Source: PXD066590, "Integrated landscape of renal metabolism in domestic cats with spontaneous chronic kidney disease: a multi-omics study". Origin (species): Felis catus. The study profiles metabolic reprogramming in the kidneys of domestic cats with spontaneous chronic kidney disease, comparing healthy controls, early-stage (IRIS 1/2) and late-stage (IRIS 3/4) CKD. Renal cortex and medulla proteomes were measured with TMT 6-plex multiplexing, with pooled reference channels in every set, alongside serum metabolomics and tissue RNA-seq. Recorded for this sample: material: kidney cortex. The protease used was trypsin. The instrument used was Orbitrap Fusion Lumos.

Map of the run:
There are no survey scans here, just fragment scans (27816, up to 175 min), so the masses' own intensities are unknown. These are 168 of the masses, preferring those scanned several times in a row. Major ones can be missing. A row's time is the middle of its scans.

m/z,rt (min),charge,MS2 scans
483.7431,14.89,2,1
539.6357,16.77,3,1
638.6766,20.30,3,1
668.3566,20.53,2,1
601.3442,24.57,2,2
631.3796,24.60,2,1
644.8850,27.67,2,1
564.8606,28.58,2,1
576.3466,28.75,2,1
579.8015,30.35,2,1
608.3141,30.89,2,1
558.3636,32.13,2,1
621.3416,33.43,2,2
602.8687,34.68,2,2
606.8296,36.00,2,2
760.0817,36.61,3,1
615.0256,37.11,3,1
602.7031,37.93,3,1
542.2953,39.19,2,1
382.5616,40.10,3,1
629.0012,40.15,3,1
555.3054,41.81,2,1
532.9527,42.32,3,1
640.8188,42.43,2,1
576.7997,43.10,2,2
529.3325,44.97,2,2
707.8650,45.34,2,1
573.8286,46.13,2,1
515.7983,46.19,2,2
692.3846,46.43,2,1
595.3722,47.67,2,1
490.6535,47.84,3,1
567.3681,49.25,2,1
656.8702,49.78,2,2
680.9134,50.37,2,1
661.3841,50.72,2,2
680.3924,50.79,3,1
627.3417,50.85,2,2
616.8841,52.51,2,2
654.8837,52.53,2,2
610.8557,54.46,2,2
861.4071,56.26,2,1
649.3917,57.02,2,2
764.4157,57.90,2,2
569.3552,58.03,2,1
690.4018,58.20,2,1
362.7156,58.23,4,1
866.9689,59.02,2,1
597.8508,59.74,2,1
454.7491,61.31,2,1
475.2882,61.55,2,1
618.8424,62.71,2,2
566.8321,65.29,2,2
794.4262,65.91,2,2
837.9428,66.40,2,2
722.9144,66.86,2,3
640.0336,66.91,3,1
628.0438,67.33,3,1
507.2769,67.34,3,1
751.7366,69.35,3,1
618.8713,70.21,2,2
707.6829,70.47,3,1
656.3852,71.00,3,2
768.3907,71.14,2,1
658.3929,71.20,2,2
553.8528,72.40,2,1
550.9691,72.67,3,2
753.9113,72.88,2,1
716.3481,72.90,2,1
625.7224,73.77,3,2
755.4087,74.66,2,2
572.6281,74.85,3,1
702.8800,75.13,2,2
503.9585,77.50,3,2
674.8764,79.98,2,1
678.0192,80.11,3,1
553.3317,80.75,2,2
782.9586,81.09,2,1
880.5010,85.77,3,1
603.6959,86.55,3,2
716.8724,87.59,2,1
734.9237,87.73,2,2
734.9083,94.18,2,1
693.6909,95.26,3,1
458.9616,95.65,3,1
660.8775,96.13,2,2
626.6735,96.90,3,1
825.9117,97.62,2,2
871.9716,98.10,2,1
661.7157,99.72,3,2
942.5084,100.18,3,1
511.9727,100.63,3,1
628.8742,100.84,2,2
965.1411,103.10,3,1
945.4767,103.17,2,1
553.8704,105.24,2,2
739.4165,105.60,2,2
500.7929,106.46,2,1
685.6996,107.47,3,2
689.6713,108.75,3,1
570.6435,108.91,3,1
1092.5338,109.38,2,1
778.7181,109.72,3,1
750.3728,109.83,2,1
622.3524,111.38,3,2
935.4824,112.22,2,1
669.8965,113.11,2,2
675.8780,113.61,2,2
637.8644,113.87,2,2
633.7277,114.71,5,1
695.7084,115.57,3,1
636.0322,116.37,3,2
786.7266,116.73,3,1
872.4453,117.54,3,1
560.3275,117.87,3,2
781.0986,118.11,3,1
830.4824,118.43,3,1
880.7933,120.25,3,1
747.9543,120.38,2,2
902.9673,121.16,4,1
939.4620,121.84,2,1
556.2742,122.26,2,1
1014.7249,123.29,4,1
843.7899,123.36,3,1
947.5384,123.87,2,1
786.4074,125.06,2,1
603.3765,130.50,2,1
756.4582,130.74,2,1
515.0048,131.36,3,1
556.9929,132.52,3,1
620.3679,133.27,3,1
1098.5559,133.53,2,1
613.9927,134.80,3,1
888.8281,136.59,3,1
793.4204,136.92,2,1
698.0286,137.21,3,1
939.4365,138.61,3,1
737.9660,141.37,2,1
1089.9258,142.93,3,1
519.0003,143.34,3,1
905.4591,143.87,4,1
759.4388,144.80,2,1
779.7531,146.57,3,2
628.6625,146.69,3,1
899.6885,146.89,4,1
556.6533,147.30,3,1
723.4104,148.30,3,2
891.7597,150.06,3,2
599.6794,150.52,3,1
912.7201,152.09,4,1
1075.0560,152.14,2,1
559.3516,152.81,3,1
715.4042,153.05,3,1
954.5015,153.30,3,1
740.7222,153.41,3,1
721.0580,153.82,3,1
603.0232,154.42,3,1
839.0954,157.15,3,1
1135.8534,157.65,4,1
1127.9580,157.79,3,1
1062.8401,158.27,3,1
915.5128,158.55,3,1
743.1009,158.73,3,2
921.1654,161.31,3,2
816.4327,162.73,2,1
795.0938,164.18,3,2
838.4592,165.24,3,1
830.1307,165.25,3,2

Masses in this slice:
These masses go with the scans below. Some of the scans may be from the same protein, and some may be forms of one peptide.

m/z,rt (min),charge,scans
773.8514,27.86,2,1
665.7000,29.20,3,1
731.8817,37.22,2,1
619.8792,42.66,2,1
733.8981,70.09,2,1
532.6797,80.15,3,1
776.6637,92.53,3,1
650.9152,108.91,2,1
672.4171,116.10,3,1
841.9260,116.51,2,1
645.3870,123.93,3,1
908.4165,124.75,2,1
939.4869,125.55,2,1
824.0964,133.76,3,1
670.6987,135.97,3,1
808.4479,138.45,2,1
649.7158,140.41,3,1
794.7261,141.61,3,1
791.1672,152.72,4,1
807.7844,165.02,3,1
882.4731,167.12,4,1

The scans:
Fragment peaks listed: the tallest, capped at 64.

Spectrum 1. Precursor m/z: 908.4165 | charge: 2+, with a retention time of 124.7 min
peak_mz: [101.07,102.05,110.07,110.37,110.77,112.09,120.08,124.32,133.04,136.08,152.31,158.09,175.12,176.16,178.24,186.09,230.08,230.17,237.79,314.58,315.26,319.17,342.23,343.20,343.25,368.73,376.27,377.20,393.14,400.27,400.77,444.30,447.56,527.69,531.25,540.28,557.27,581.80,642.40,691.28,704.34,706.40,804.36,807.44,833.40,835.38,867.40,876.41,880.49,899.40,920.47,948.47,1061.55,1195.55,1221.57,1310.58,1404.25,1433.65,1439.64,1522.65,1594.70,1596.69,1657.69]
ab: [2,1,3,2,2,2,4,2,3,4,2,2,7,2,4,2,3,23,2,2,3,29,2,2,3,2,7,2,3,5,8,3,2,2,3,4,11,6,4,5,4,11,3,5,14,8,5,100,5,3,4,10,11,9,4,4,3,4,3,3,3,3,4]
Peak labels:
175.12 → y1
319.17 → y3
531.25 → y5
691.28 → y6
804.36 → y7
1195.55 → y10
1310.58 → y11
377.20 → b1
158.09 → y1-NH3
557.27 → b3-CH4SO
704.34 → b4-CH4SO
835.38 → b5-CH4SO
948.47 → b6-CH4SO
1061.55 → b7-CH4SO
876.41 → parent-CH4SO^2+
102.05 → immonium E
112.09 → immonium R-NH3
120.08 → immonium F
133.04 → immonium C(cam)
230.17 → tag ion
Plausible peptides:
* [TMT6plex]-M[Oxidation]EDFMLLC[Carbamidomethyl]PDGSR (confidence 99%)

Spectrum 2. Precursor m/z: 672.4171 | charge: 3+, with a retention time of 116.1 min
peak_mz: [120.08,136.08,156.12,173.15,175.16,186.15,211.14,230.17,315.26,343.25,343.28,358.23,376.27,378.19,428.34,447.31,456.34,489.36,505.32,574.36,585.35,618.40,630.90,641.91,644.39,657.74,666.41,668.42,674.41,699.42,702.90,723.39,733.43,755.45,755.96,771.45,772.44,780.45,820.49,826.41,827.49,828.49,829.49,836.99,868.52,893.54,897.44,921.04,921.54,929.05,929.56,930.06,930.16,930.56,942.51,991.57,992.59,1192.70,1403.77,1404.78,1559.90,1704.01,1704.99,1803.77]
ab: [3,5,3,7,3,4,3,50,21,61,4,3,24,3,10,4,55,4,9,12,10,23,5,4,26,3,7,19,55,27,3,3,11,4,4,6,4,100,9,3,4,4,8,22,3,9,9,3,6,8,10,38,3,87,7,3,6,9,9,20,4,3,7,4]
Peak labels:
376.27 → y1
505.32 → y2
618.40 → y3
733.43 → y4
574.36 → y6^2+
630.90 → y7^2+
674.41 → y8^2+
1559.90 → y10
780.45 → y10^2+
836.99 → y11^2+
343.25 → b1
456.34 → b2
668.42 → b4
755.45 → b5
868.52 → b6
641.91 → b8^2+
699.42 → b9^2+
755.96 → b10^2+
820.49 → b11^2+
771.45 → y10-H2O^2+
828.49 → y11-NH3^2+
315.26 → a1
428.34 → a2
666.41 → parent-H2O^3+
211.14 → internal IP
230.17 → tag ion
Plausible peptides:
* [TMT6plex]-LIPDSIGK[TMT6plex]DIEK[TMT6plex] (confidence 99%)

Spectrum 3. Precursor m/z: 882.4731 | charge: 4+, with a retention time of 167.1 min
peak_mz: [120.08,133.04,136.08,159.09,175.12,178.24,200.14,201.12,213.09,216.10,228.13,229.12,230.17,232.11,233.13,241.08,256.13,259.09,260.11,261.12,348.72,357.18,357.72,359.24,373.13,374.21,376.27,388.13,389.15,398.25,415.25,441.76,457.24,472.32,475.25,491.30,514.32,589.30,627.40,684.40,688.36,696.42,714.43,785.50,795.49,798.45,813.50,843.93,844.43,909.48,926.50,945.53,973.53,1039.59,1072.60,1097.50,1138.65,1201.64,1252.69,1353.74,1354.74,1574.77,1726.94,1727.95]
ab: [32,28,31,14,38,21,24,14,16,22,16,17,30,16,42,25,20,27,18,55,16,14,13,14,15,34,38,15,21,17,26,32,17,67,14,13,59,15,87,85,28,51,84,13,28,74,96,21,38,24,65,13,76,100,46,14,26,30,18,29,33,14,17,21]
Peak labels:
175.12 → y1
359.24 → y3
472.32 → y4
684.40 → y6
798.45 → y7
926.50 → y8
1039.59 → y9
1138.65 → y10
1252.69 → y11
1353.74 → y12
1726.94 → y15
415.25 → b2
514.32 → b3
627.40 → b4
714.43 → b5
813.50 → b6
973.53 → b7
1072.60 → b8
1201.64 → b9
909.48 → y8-NH3
696.42 → b5-H2O
795.49 → b6-H2O
785.50 → a6
945.53 → a7
200.14 → internal QV-CO
201.12 → internal LS
213.09 → internal PD
216.10 → internal TN
228.13 → internal QV
229.12 → internal VE
232.11 → internal VC[Carbamidomethyl]-CO
233.13 → internal PY-CO
241.08 → internal EE-H2O
259.09 → internal EE
260.11 → internal VC[Carbamidomethyl]
261.12 → internal PY
374.21 → internal IPY
388.13 → internal EEE
389.15 → internal C[Carbamidomethyl]VE
475.25 → internal PYIT
589.30 → internal PYITN
688.36 → internal PYITNV
133.04 → immonium C(cam)
136.08 → immonium Y
230.17 → tag ion
1354.74 → y12 iso1
1727.95 → y15 iso1
Plausible peptides:
* [TMT6plex]-GQVLSVC[Carbamidomethyl]VEEEN[Deamidated]IIPYITNVLQNPDLALR (confidence 85%)
* [TMT6plex]-GQVLSVC[Carbamidomethyl]VEEENIIPYITNVLQNPDLALR selected as M+1 (confidence 5%)

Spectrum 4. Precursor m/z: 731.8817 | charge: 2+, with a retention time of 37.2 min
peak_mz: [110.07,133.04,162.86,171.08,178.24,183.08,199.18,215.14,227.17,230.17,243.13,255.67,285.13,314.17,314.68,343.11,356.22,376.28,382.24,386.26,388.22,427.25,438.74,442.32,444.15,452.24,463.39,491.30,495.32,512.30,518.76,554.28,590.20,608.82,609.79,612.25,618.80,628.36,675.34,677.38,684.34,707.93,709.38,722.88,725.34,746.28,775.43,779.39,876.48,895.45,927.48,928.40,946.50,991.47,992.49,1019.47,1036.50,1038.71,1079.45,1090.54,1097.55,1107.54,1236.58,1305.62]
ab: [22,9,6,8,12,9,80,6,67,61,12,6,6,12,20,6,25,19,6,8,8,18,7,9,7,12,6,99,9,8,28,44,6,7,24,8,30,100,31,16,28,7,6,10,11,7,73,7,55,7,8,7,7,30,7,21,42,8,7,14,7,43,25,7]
Peak labels:
491.30 → y2
628.36 → y3
775.43 → y4
876.48 → y5
438.74 → y5^2+
1036.50 → y6
518.76 → y6^2+
1107.54 → y7
554.28 → y7^2+
1236.58 → y8
618.80 → y8^2+
675.34 → y9^2+
227.17 → b2
356.22 → b3
427.25 → b4
1019.47 → y6-NH3
609.79 → y8-H2O^2+
199.18 → a2
722.88 → parent-H2O^2+
215.14 → internal LE-CO
243.13 → internal LE
285.13 → internal FH
314.17 → internal LEA
495.32 → internal HK[TMT6plex]
110.07 → immonium H
133.04 → immonium C(cam)
230.17 → tag ion
Plausible peptides:
* LLEAC[Carbamidomethyl]TFHK[TMT6plex]D (confidence 99%)

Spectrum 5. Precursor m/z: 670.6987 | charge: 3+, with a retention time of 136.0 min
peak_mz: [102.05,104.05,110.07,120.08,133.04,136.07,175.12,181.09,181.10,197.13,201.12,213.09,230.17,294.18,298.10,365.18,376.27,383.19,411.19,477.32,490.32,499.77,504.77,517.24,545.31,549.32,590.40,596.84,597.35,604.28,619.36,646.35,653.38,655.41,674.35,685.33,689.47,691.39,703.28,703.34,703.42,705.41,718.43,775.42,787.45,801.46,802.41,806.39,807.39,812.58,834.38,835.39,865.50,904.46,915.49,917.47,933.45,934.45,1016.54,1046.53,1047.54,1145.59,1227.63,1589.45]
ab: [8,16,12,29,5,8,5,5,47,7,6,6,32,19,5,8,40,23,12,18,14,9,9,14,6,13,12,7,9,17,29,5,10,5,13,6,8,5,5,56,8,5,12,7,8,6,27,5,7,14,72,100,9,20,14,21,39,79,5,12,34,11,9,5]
Peak labels:
376.27 → y1
490.32 → y2
619.36 → y3
718.43 → y4
865.50 → y5
545.31 → b3
674.35 → b4
802.41 → b5
915.49 → b6
1016.54 → b7
1145.59 → b8
646.35 → a4
102.05 → immonium E
120.08 → immonium F
230.17 → tag ion
Plausible peptides:
* [TMT6plex]-VSEEQLTEFVENK[TMT6plex] (confidence 99%)

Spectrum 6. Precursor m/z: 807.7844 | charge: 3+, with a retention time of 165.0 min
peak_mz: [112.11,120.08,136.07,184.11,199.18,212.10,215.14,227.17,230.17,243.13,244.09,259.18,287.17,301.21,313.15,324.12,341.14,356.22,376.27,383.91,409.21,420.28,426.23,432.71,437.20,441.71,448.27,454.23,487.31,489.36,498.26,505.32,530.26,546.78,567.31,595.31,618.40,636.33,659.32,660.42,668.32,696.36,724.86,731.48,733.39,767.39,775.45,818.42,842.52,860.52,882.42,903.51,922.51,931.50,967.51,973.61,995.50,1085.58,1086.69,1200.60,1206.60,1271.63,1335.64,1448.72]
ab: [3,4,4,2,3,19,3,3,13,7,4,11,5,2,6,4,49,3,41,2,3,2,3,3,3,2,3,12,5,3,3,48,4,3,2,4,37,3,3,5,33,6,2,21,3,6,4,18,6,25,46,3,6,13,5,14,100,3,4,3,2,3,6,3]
Peak labels:
376.27 → y1
505.32 → y2
618.40 → y3
731.48 → y4
860.52 → y5
973.61 → y6
487.31 → y6^2+
1086.69 → y7
301.21 → b1
448.27 → b2
595.31 → b3
696.36 → b4
767.39 → b5
882.42 → b6
995.50 → b7
1206.60 → b9
1335.64 → b10
1448.72 → b11
842.52 → y5-H2O
818.42 → b6-CH4SO
931.50 → b7-CH4SO
1271.63 → b10-CH4SO
420.28 → a2
567.31 → a3
967.51 → a7
184.11 → internal PN-CO
199.18 → internal LI-CO
212.10 → internal PN
215.14 → internal EL-CO
227.17 → internal LI
243.13 → internal EL
244.09 → internal NE
341.14 → internal PNE
356.22 → internal ELI
454.23 → internal LPNE
120.08 → immonium F
230.17 → tag ion
Plausible peptides:
* [TMT6plex]-AFM[Oxidation]TADLPNELIELLEK[TMT6plex] (confidence 99%)

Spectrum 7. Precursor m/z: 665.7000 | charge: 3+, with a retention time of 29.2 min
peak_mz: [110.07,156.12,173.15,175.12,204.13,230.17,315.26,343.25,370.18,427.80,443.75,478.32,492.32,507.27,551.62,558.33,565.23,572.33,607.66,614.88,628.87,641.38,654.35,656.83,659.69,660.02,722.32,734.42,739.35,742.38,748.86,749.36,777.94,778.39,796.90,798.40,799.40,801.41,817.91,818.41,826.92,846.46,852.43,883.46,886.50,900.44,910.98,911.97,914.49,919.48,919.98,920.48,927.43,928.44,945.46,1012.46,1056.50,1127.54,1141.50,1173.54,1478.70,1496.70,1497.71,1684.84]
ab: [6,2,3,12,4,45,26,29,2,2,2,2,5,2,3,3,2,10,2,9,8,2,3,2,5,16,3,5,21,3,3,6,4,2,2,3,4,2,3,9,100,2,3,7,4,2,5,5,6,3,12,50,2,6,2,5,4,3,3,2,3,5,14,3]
Peak labels:
175.12 → y1
739.35 → y6
370.18 → y6^2+
852.43 → y7
1012.46 → y8
1141.50 → y9
778.39 → y11^2+
826.92 → y12^2+
551.62 → y12^3+
343.25 → b1
427.80 → b4^2+
492.32 → b5^2+
572.33 → b6^2+
628.87 → b7^2+
734.42 → b9^2+
777.94 → b10^2+
846.46 → b11^2+
910.98 → b12^2+
722.32 → y6-NH3
817.91 → y12-H2O^2+
818.41 → y12-NH3^2+
315.26 → a1
659.69 → parent-H2O^3+
660.02 → parent-NH3^3+
565.23 → internal PNSHE
641.38 → internal PGK[TMT6plex]E
801.41 → internal PGK[TMT6plex]EC[Carbamidomethyl]
914.49 → internal PGK[TMT6plex]EC[Carbamidomethyl]I
110.07 → immonium H
230.17 → tag ion
Plausible peptides:
* [TMT6plex]-IPGK[TMT6plex]EC[Carbamidomethyl]IPNSHER (confidence 99%)

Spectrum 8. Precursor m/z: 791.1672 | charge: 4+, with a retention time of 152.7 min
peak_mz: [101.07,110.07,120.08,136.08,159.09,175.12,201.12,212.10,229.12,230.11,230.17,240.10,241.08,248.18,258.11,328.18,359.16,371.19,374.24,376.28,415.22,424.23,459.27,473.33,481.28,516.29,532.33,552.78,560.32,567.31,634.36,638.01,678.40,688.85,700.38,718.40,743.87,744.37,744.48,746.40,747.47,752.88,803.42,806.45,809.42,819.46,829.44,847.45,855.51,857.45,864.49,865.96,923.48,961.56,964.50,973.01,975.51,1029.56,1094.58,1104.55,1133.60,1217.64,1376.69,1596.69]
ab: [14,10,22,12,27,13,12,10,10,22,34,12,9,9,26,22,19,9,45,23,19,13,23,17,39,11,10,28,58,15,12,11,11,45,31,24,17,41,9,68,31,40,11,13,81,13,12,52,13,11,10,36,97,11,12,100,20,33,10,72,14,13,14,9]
Peak labels:
175.12 → y1
747.47 → y4
374.24 → y4^2+
961.56 → y6
481.28 → y6^2+
1133.60 → y8
567.31 → y8^2+
1376.69 → y10
688.85 → y10^2+
752.88 → y11^2+
809.42 → y12^2+
865.96 → y13^2+
923.48 → y14^2+
973.01 → y15^2+
1029.56 → y16^2+
459.27 → b3
560.32 → b4
746.40 → b5
847.45 → b6
975.51 → b7
1104.55 → b8
1217.64 → b9
743.87 → y11-H2O^2+
744.37 → y11-NH3^2+
857.45 → y13-NH3^2+
964.50 → y15-NH3^2+
829.44 → b6-H2O
532.33 → a4
819.46 → a6
201.12 → internal DL-CO
212.10 → internal TQ-H2O
229.12 → internal DL
230.11 → internal TQ
240.10 → internal QE-H2O
258.11 → internal QE
328.18 → internal IVD
359.16 → internal TQE
371.19 → internal QEI
101.07 → immonium Q
159.09 → immonium W
230.17 → tag ion
Plausible peptides:
* [TMT6plex]-AGTTWTQEIVDLIQNEGDVDK[TMT6plex]SQR (confidence 99%)

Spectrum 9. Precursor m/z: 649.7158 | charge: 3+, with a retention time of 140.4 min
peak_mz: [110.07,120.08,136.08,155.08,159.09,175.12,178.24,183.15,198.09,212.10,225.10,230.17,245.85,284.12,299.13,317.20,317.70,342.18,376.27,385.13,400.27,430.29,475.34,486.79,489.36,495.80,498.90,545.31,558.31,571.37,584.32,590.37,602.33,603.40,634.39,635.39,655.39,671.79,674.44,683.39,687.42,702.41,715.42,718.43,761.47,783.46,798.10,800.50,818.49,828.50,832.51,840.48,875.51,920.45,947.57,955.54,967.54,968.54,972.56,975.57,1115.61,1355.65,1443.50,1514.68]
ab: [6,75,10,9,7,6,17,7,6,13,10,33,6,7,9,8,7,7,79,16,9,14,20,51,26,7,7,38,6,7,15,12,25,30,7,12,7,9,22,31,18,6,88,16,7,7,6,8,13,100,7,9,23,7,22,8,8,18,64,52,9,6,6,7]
Peak labels:
376.27 → y1
489.36 → y2
603.40 → y3
674.44 → y4
761.47 → y5
818.49 → y6
875.51 → y7
972.56 → y8
486.79 → y8^2+
317.20 → b1
430.29 → b2
545.31 → b3
602.33 → b4
715.42 → b5
828.50 → b6
975.57 → b7
955.54 → y8-NH3
584.32 → b4-H2O
687.42 → a5
800.50 → a6
947.57 → a7
155.08 → internal PG
212.10 → internal PGG
299.13 → internal PGGS
120.08 → immonium F
230.17 → tag ion
Plausible peptides:
* [TMT6plex]-SIN[Deamidated]GILFPGGSANLK[TMT6plex] (confidence 99%)

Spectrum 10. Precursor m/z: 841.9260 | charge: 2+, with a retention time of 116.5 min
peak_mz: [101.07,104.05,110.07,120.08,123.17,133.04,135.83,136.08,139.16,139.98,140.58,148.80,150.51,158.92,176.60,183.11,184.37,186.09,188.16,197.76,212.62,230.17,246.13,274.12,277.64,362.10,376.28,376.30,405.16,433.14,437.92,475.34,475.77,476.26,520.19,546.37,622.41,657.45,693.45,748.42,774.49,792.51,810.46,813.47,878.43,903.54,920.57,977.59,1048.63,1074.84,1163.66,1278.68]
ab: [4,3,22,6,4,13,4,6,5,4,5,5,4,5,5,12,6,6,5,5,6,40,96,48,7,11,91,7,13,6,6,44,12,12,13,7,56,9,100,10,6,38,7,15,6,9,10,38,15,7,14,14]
Peak labels:
376.28 → y1
475.34 → y2
622.41 → y3
693.45 → y4
792.51 → y5
920.57 → y6
977.59 → y7
1048.63 → y8
1163.66 → y9
1278.68 → y10
274.12 → b2
405.16 → b3
520.19 → b4
903.54 → y6-NH3
133.04 → a1
246.13 → a2
186.09 → internal GQ
362.10 → internal MDD
433.14 → internal MDDA
101.07 → immonium Q
104.05 → immonium M
120.08 → immonium F
230.17 → tag ion
Plausible peptides:
* C[Carbamidomethyl]LMDDAGQVAFVK[TMT6plex] (confidence 99%)

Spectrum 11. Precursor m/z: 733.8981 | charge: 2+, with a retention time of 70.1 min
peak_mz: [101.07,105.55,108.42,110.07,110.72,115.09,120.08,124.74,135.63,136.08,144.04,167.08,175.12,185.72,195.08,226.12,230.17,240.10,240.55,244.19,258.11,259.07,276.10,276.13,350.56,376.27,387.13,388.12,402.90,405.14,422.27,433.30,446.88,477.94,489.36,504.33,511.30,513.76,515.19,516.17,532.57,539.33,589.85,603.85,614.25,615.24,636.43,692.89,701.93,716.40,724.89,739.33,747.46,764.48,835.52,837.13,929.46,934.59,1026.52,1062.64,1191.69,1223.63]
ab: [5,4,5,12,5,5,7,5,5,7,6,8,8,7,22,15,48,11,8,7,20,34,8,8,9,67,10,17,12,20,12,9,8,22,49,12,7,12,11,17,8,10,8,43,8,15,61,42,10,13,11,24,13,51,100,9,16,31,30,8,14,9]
Peak labels: no ion series assigned
Plausible peptides: no peptide assigned

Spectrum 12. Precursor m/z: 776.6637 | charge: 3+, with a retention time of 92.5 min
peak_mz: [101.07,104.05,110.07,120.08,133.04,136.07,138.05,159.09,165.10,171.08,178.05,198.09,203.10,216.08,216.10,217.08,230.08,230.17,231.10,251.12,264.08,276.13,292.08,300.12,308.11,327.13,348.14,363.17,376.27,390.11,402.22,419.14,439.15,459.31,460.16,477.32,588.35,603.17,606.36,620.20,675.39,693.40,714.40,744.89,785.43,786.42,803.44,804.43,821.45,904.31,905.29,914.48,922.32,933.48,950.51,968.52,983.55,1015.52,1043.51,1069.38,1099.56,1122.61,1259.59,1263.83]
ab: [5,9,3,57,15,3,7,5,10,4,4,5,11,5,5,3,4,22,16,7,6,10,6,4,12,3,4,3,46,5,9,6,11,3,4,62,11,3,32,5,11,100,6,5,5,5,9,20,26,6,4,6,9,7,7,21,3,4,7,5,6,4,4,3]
Peak labels:
376.27 → y1
477.32 → y2
606.36 → y3
693.40 → y4
821.45 → y5
968.52 → y6
1099.56 → y7
1259.59 → y8
231.10 → b2
460.16 → b4
620.20 → b5
922.32 → b8
1069.38 → b9
459.31 → y2-H2O
588.35 → y3-H2O
675.39 → y4-H2O
803.44 → y5-H2O
804.43 → y5-NH3
402.22 → y5-H2O^2+
950.51 → y6-H2O
327.13 → b3-H2O
603.17 → b5-NH3
904.31 → b8-H2O
905.29 → b8-NH3
203.10 → a2
198.09 → internal SQ-H2O
216.10 → internal SQ
217.08 → internal SE
230.08 → internal ND
264.08 → internal C[Carbamidomethyl]M-CO
276.13 → internal QF
292.08 → internal C[Carbamidomethyl]M
308.11 → internal FC[Carbamidomethyl]
363.17 → internal SQF
390.11 → internal NDC[Carbamidomethyl]
439.15 → internal FC[Carbamidomethyl]M
101.07 → immonium Q
104.05 → immonium M
120.08 → immonium F
133.04 → immonium C(cam)
230.17 → tag ion
Plausible peptides:
* TENDC[Carbamidomethyl]SSQFC[Carbamidomethyl]MFQSETK[TMT6plex] (confidence 99%)

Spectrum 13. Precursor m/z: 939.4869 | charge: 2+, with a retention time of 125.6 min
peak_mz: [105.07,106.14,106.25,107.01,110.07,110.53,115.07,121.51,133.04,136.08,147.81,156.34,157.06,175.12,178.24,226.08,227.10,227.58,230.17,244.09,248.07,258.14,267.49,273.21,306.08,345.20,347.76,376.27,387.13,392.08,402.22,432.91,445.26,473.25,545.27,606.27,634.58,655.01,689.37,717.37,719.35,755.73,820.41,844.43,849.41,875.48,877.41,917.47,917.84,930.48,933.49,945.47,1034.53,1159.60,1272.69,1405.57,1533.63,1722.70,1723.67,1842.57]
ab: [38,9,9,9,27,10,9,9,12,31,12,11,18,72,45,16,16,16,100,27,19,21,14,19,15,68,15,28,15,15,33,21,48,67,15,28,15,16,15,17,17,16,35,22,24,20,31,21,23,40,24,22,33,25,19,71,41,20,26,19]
Peak labels:
175.12 → y1
844.43 → y7
945.47 → y8
1159.60 → y10
1272.69 → y11
345.20 → b1
606.27 → b3
719.35 → b4
820.41 → b5
933.49 → b6
1034.53 → b7
930.48 → parent-H2O^2+
133.04 → immonium C(cam)
230.17 → tag ion
Plausible peptides:
* [TMT6plex]-DTC[Carbamidomethyl]LTITPTVWGER (confidence 99%)

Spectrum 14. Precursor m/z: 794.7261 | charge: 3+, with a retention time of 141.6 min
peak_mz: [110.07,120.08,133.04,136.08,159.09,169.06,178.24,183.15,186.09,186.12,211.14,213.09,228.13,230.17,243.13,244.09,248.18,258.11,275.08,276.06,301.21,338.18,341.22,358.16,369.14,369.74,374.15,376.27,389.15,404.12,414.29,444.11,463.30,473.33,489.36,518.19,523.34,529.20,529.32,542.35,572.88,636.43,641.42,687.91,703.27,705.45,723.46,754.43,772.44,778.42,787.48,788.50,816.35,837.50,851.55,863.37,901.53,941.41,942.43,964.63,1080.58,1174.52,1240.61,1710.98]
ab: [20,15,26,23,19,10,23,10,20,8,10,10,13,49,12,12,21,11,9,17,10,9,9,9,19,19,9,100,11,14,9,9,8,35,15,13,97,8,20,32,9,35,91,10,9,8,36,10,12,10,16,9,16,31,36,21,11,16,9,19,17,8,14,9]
Peak labels:
376.27 → y1
523.34 → y2
636.43 → y3
723.46 → y4
837.50 → y5
1080.58 → y7
1240.61 → y8
186.09 → b2
703.27 → b6
816.35 → b7
705.45 → y4-H2O
169.06 → b2-NH3
444.11 → b4-NH3
341.22 → internal LIN
358.16 → internal DLE
374.15 → internal NVC[Carbamidomethyl]
389.15 → internal C[Carbamidomethyl]DL
404.12 → internal QC[Carbamidomethyl]D
518.19 → internal C[Carbamidomethyl]DLE
120.08 → immonium F
133.04 → immonium C(cam)
230.17 → tag ion
Plausible peptides:
* GQC[Carbamidomethyl]DLELINVC[Carbamidomethyl]NENSLFK[TMT6plex] (confidence 99%)

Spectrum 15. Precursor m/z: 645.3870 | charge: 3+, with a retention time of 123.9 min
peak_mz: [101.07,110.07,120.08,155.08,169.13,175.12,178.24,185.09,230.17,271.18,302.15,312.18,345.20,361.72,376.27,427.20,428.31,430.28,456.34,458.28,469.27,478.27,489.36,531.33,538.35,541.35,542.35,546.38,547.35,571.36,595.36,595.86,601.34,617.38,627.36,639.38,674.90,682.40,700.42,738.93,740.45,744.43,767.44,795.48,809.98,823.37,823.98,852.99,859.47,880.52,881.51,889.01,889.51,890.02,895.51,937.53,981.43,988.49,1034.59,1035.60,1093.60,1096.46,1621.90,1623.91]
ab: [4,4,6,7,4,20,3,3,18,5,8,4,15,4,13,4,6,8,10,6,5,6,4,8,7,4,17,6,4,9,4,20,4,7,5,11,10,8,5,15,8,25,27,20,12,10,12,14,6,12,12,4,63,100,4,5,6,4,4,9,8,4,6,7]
Peak labels:
175.12 → y1
744.43 → y7
859.47 → y8
682.40 → y10^2+
795.48 → y12^2+
345.20 → b1
458.28 → b2
571.36 → b3
538.35 → b5^2+
595.86 → b6^2+
639.38 → b7^2+
674.90 → b8^2+
738.93 → b9^2+
767.44 → b10^2+
823.98 → b11^2+
880.52 → b12^2+
271.18 → y2-NH3
700.42 → b4-H2O
430.28 → a2
101.07 → immonium Q
120.08 → immonium F
230.17 → tag ion
Plausible peptides:
* [TMT6plex]-DLLFK[TMT6plex]DSAQGLLR (confidence 99%)

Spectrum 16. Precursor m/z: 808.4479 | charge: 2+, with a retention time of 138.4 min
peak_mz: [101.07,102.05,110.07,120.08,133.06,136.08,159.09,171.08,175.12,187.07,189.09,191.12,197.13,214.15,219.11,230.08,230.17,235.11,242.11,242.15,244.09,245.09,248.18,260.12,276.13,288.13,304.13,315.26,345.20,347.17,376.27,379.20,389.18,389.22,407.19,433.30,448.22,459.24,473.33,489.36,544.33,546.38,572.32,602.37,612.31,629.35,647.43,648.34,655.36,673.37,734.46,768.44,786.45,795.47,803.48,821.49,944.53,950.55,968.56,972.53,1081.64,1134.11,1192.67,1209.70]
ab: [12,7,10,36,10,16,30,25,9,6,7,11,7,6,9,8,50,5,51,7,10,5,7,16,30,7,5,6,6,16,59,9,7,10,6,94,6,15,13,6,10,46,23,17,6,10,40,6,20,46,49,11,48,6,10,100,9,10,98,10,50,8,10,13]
Peak labels:
376.27 → y1
433.30 → y2
546.38 → y3
647.43 → y4
734.46 → y5
821.49 → y6
968.56 → y7
1081.64 → y8
1209.70 → y9
189.09 → b2
260.12 → b3
407.19 → b4
648.34 → b6
803.48 → y6-H2O
950.55 → y7-H2O
1192.67 → y9-NH3
171.08 → b2-H2O
242.11 → b3-H2O
389.18 → b4-H2O
379.20 → a4
191.12 → internal AF-CO
214.15 → internal QL-CO
219.11 → internal AF
235.11 → internal FS
242.15 → internal QL
276.13 → internal FQ
347.17 → internal AFQ
389.22 → internal FQL
448.22 → internal TAFQ
101.07 → immonium Q
120.08 → immonium F
230.17 → tag ion
Plausible peptides:
* STAFQLFSSTLGK[TMT6plex] (confidence 99%)

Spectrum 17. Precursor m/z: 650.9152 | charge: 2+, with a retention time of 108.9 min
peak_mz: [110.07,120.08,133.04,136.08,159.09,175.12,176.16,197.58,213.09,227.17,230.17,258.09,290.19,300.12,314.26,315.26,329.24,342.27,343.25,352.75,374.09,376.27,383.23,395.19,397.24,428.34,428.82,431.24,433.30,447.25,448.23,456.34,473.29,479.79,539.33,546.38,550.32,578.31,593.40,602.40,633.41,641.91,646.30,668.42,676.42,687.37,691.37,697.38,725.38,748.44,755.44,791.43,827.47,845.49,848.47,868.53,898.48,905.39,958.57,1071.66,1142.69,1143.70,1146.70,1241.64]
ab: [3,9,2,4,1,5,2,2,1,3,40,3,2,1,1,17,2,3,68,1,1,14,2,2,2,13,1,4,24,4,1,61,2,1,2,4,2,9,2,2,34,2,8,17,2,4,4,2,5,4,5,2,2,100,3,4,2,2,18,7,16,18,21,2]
Against scan 2, the neutral mass is about 714.41 Da lighter. Shared peaks include scan 2's b1, b2, b4, b5, b6 and y1. Moved by the same mass, divided by the ion's charge: scan 2's y10 to 845.49 (y6 here), y11^2+ to 479.79 (y7^2+ here).
Peak labels:
376.27 → y1
433.30 → y2
546.38 → y3
633.41 → y4
748.44 → y5
845.49 → y6
958.57 → y7
479.79 → y7^2+
343.25 → b1
456.34 → b2
668.42 → b4
755.44 → b5
868.53 → b6
827.47 → y6-H2O
315.26 → a1
428.34 → a2
641.91 → parent-H2O^2+
213.09 → internal PD
300.12 → internal PDS
230.17 → tag ion
Plausible peptides:
* [TMT6plex]-LIPDSIGK[TMT6plex] (confidence 99%)

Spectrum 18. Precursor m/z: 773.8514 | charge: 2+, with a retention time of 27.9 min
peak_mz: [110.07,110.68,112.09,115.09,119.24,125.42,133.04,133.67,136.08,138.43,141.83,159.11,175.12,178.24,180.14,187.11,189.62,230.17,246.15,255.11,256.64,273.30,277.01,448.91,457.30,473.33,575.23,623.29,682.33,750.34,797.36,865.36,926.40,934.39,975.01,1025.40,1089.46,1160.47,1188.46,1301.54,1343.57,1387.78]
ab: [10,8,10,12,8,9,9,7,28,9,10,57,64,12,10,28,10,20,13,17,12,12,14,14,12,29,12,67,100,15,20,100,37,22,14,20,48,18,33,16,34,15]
Peak labels:
175.12 → y1
246.15 → y2
682.33 → y5
797.36 → y6
926.40 → y7
1089.46 → y8
623.29 → y9^2+
187.11 → b2
750.34 → b6
865.36 → b7
1025.40 → b8
1188.46 → b9
1301.54 → b10
1343.57 → y10-NH3
159.11 → a2
1160.47 → a9
112.09 → immonium R-NH3
133.04 → immonium C(cam)
136.08 → immonium Y
Plausible peptides:
* SVDRYEDC[Carbamidomethyl]YLAR (confidence 99%)

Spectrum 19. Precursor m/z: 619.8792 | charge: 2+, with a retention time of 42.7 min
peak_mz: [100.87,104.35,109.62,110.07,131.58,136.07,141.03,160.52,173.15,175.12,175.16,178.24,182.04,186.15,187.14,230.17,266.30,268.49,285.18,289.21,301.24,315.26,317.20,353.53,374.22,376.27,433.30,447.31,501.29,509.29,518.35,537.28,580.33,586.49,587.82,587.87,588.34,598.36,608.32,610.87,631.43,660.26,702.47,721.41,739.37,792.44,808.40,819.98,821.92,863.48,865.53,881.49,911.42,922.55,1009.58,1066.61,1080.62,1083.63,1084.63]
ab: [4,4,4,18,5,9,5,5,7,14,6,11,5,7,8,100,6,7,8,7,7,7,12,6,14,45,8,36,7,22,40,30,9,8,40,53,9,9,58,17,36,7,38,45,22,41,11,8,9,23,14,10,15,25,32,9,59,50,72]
Peak labels:
376.27 → y1
447.31 → y2
518.35 → y3
631.43 → y4
702.47 → y5
865.53 → y6
922.55 → y7
317.20 → b1
374.22 → b2
537.28 → b3
608.32 → b4
721.41 → b5
792.44 → b6
863.48 → b7
289.21 → a1
509.29 → a3
580.33 → a4
610.87 → parent-H2O^2+
136.07 → immonium Y
230.17 → tag ion
Plausible peptides:
* [TMT6plex]-SGYALAAK[TMT6plex] (confidence 99%)
Probably mixed in: [TMT6plex]-VGDYGSLSGR (2+), giving y1 175.12, b3 501.29, y7 739.37, b6 808.40, y9 911.42

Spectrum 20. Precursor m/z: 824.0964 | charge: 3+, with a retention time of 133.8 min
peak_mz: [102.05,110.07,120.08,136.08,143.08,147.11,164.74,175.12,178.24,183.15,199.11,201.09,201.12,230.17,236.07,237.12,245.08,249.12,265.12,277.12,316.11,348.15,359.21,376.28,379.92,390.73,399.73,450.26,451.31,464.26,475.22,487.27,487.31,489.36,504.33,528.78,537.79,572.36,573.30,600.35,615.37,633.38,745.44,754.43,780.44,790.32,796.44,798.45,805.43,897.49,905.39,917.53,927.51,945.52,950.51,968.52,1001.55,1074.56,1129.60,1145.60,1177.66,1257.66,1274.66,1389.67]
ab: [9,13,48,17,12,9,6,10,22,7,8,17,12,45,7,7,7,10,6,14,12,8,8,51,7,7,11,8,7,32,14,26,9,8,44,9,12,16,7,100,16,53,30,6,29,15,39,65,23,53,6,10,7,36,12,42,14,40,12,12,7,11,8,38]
Peak labels:
376.28 → y1
504.33 → y2
633.38 → y3
796.44 → y4
897.49 → y5
968.52 → y6
359.21 → b1
487.27 → b2
600.35 → b3
798.45 → b5
945.52 → b6
1074.56 → b7
1145.60 → b8
1389.67 → b10
487.31 → y2-NH3
615.37 → y3-H2O
950.51 → y6-H2O
780.44 → b5-H2O
927.51 → b6-H2O
572.36 → a3
917.53 → a6
199.11 → internal PT
201.09 → internal EA
237.12 → internal TY-CO
245.08 → internal ED
249.12 → internal TF
265.12 → internal TY
277.12 → internal FE
316.11 → internal AED
348.15 → internal FEA
475.22 → internal PTFE
102.05 → immonium E
120.08 → immonium F
136.08 → immonium Y
230.17 → tag ion
Plausible peptides:
* [TMT6plex]-EQLPTFEAEDIATYEQK[TMT6plex] (confidence 99%)

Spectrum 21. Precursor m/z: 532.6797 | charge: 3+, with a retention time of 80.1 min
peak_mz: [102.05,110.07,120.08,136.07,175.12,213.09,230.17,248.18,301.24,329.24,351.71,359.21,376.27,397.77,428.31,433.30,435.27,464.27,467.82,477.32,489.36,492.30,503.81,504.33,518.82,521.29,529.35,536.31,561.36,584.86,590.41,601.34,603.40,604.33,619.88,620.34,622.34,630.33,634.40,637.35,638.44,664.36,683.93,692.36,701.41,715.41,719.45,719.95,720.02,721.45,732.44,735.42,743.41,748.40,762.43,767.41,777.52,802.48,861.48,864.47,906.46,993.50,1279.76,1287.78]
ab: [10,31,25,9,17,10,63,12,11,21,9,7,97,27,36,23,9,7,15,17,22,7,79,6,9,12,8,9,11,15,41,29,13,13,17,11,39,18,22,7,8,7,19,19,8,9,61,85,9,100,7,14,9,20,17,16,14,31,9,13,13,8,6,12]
Peak labels:
376.27 → y1
477.32 → y2
590.41 → y3
802.48 → y5
584.86 → y8^2+
634.40 → y9^2+
329.24 → b1
428.31 → b2
638.44 → b4
397.77 → b5^2+
503.81 → b7^2+
777.52 → b5-NH3
301.24 → a1
230.17 → tag ion
Plausible peptides:
* [TMT6plex]-VVPIRPDLTK[TMT6plex] (confidence 99%)

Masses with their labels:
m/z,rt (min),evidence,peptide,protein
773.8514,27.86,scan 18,SVDRYEDC[Carbamidomethyl]YLAR,Serotransferrin (A0ABI7XZV6)
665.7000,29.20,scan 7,[TMT6plex]-IPGK[TMT6plex]EC[Carbamidomethyl]IPNSHER,Serotransferrin (A0ABI7XZV6)
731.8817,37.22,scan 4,LLEAC[Carbamidomethyl]TFHK[TMT6plex]D,Serotransferrin (A0ABI7XZV6)
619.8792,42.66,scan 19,[TMT6plex]-SGYALAAK[TMT6plex],GGH
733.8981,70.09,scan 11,not assigned,-
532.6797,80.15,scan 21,[TMT6plex]-VVPIRPDLTK[TMT6plex],GGH
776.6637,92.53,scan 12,TENDC[Carbamidomethyl]SSQFC[Carbamidomethyl]MFQSETK[TMT6plex],Serotransferrin (A0ABI7XZV6)
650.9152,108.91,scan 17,[TMT6plex]-LIPDSIGK[TMT6plex],RPS3A
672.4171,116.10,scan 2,[TMT6plex]-LIPDSIGK[TMT6plex]DIEK[TMT6plex],RPS3A
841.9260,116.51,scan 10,C[Carbamidomethyl]LMDDAGQVAFVK[TMT6plex],Serotransferrin (A0ABI7XZV6)
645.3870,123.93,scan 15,[TMT6plex]-DLLFK[TMT6plex]DSAQGLLR,Serotransferrin (A0ABI7XZV6)
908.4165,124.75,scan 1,[TMT6plex]-M[Oxidation]EDFMLLC[Carbamidomethyl]PDGSR,Serotransferrin (A0ABI7XZV6)
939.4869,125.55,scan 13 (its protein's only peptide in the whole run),[TMT6plex]-DTC[Carbamidomethyl]LTITPTVWGER,Carbohydrate kinase FGGY N-terminal domain-containing protein (A0ABI7ZVS4) (rests on one peptide)
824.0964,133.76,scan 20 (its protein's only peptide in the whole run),[TMT6plex]-EQLPTFEAEDIATYEQK[TMT6plex],MRPS27 (rests on one peptide)
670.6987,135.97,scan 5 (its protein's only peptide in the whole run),[TMT6plex]-VSEEQLTEFVENK[TMT6plex],LRRK2 (rests on one peptide)
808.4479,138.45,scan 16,STAFQLFSSTLGK[TMT6plex],Serotransferrin (A0ABI7XZV6)
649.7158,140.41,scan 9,[TMT6plex]-SIN[Deamidated]GILFPGGSANLK[TMT6plex],GGH
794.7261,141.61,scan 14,GQC[Carbamidomethyl]DLELINVC[Carbamidomethyl]NENSLFK[TMT6plex],CLTC
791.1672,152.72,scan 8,[TMT6plex]-AGTTWTQEIVDLIQNEGDVDK[TMT6plex]SQR,SULT1C4
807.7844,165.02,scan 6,[TMT6plex]-AFM[Oxidation]TADLPNELIELLEK[TMT6plex],CLTC
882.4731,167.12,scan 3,[TMT6plex]-GQVLSVC[Carbamidomethyl]VEEEN[Deamidated]IIPYITNVLQNPDLALR,CLTC

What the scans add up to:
- Scans 1, 4, 7, 10, 12, 15, 16 and 18: 8 peptides of Serotransferrin (TF, A0ABI7XZV6). These scans cover residues 218-230, 258-269, 303-328, 530-542, 585-597, 640-656 and 699-708 of its 708 residues.
- Scans 2 and 17: 2 peptides of Small ribosomal subunit protein eS1 (RPS3A, P61246). These scans cover residues 184-195 of its 260 residues.
- Scans 3, 6 and 14: 3 peptides of Clathrin heavy chain (CLTC, A0ABI7Z5T9). These scans cover residues 322-350, 924-941 and 994-1010 of its 1682 residues.
- Scans 9, 19 and 21: 3 peptides of folate gamma-glutamyl hydrolase (GGH, A0ABI7WHL4). These scans cover residues 70-79, 88-102 and 104-111 of its 318 residues.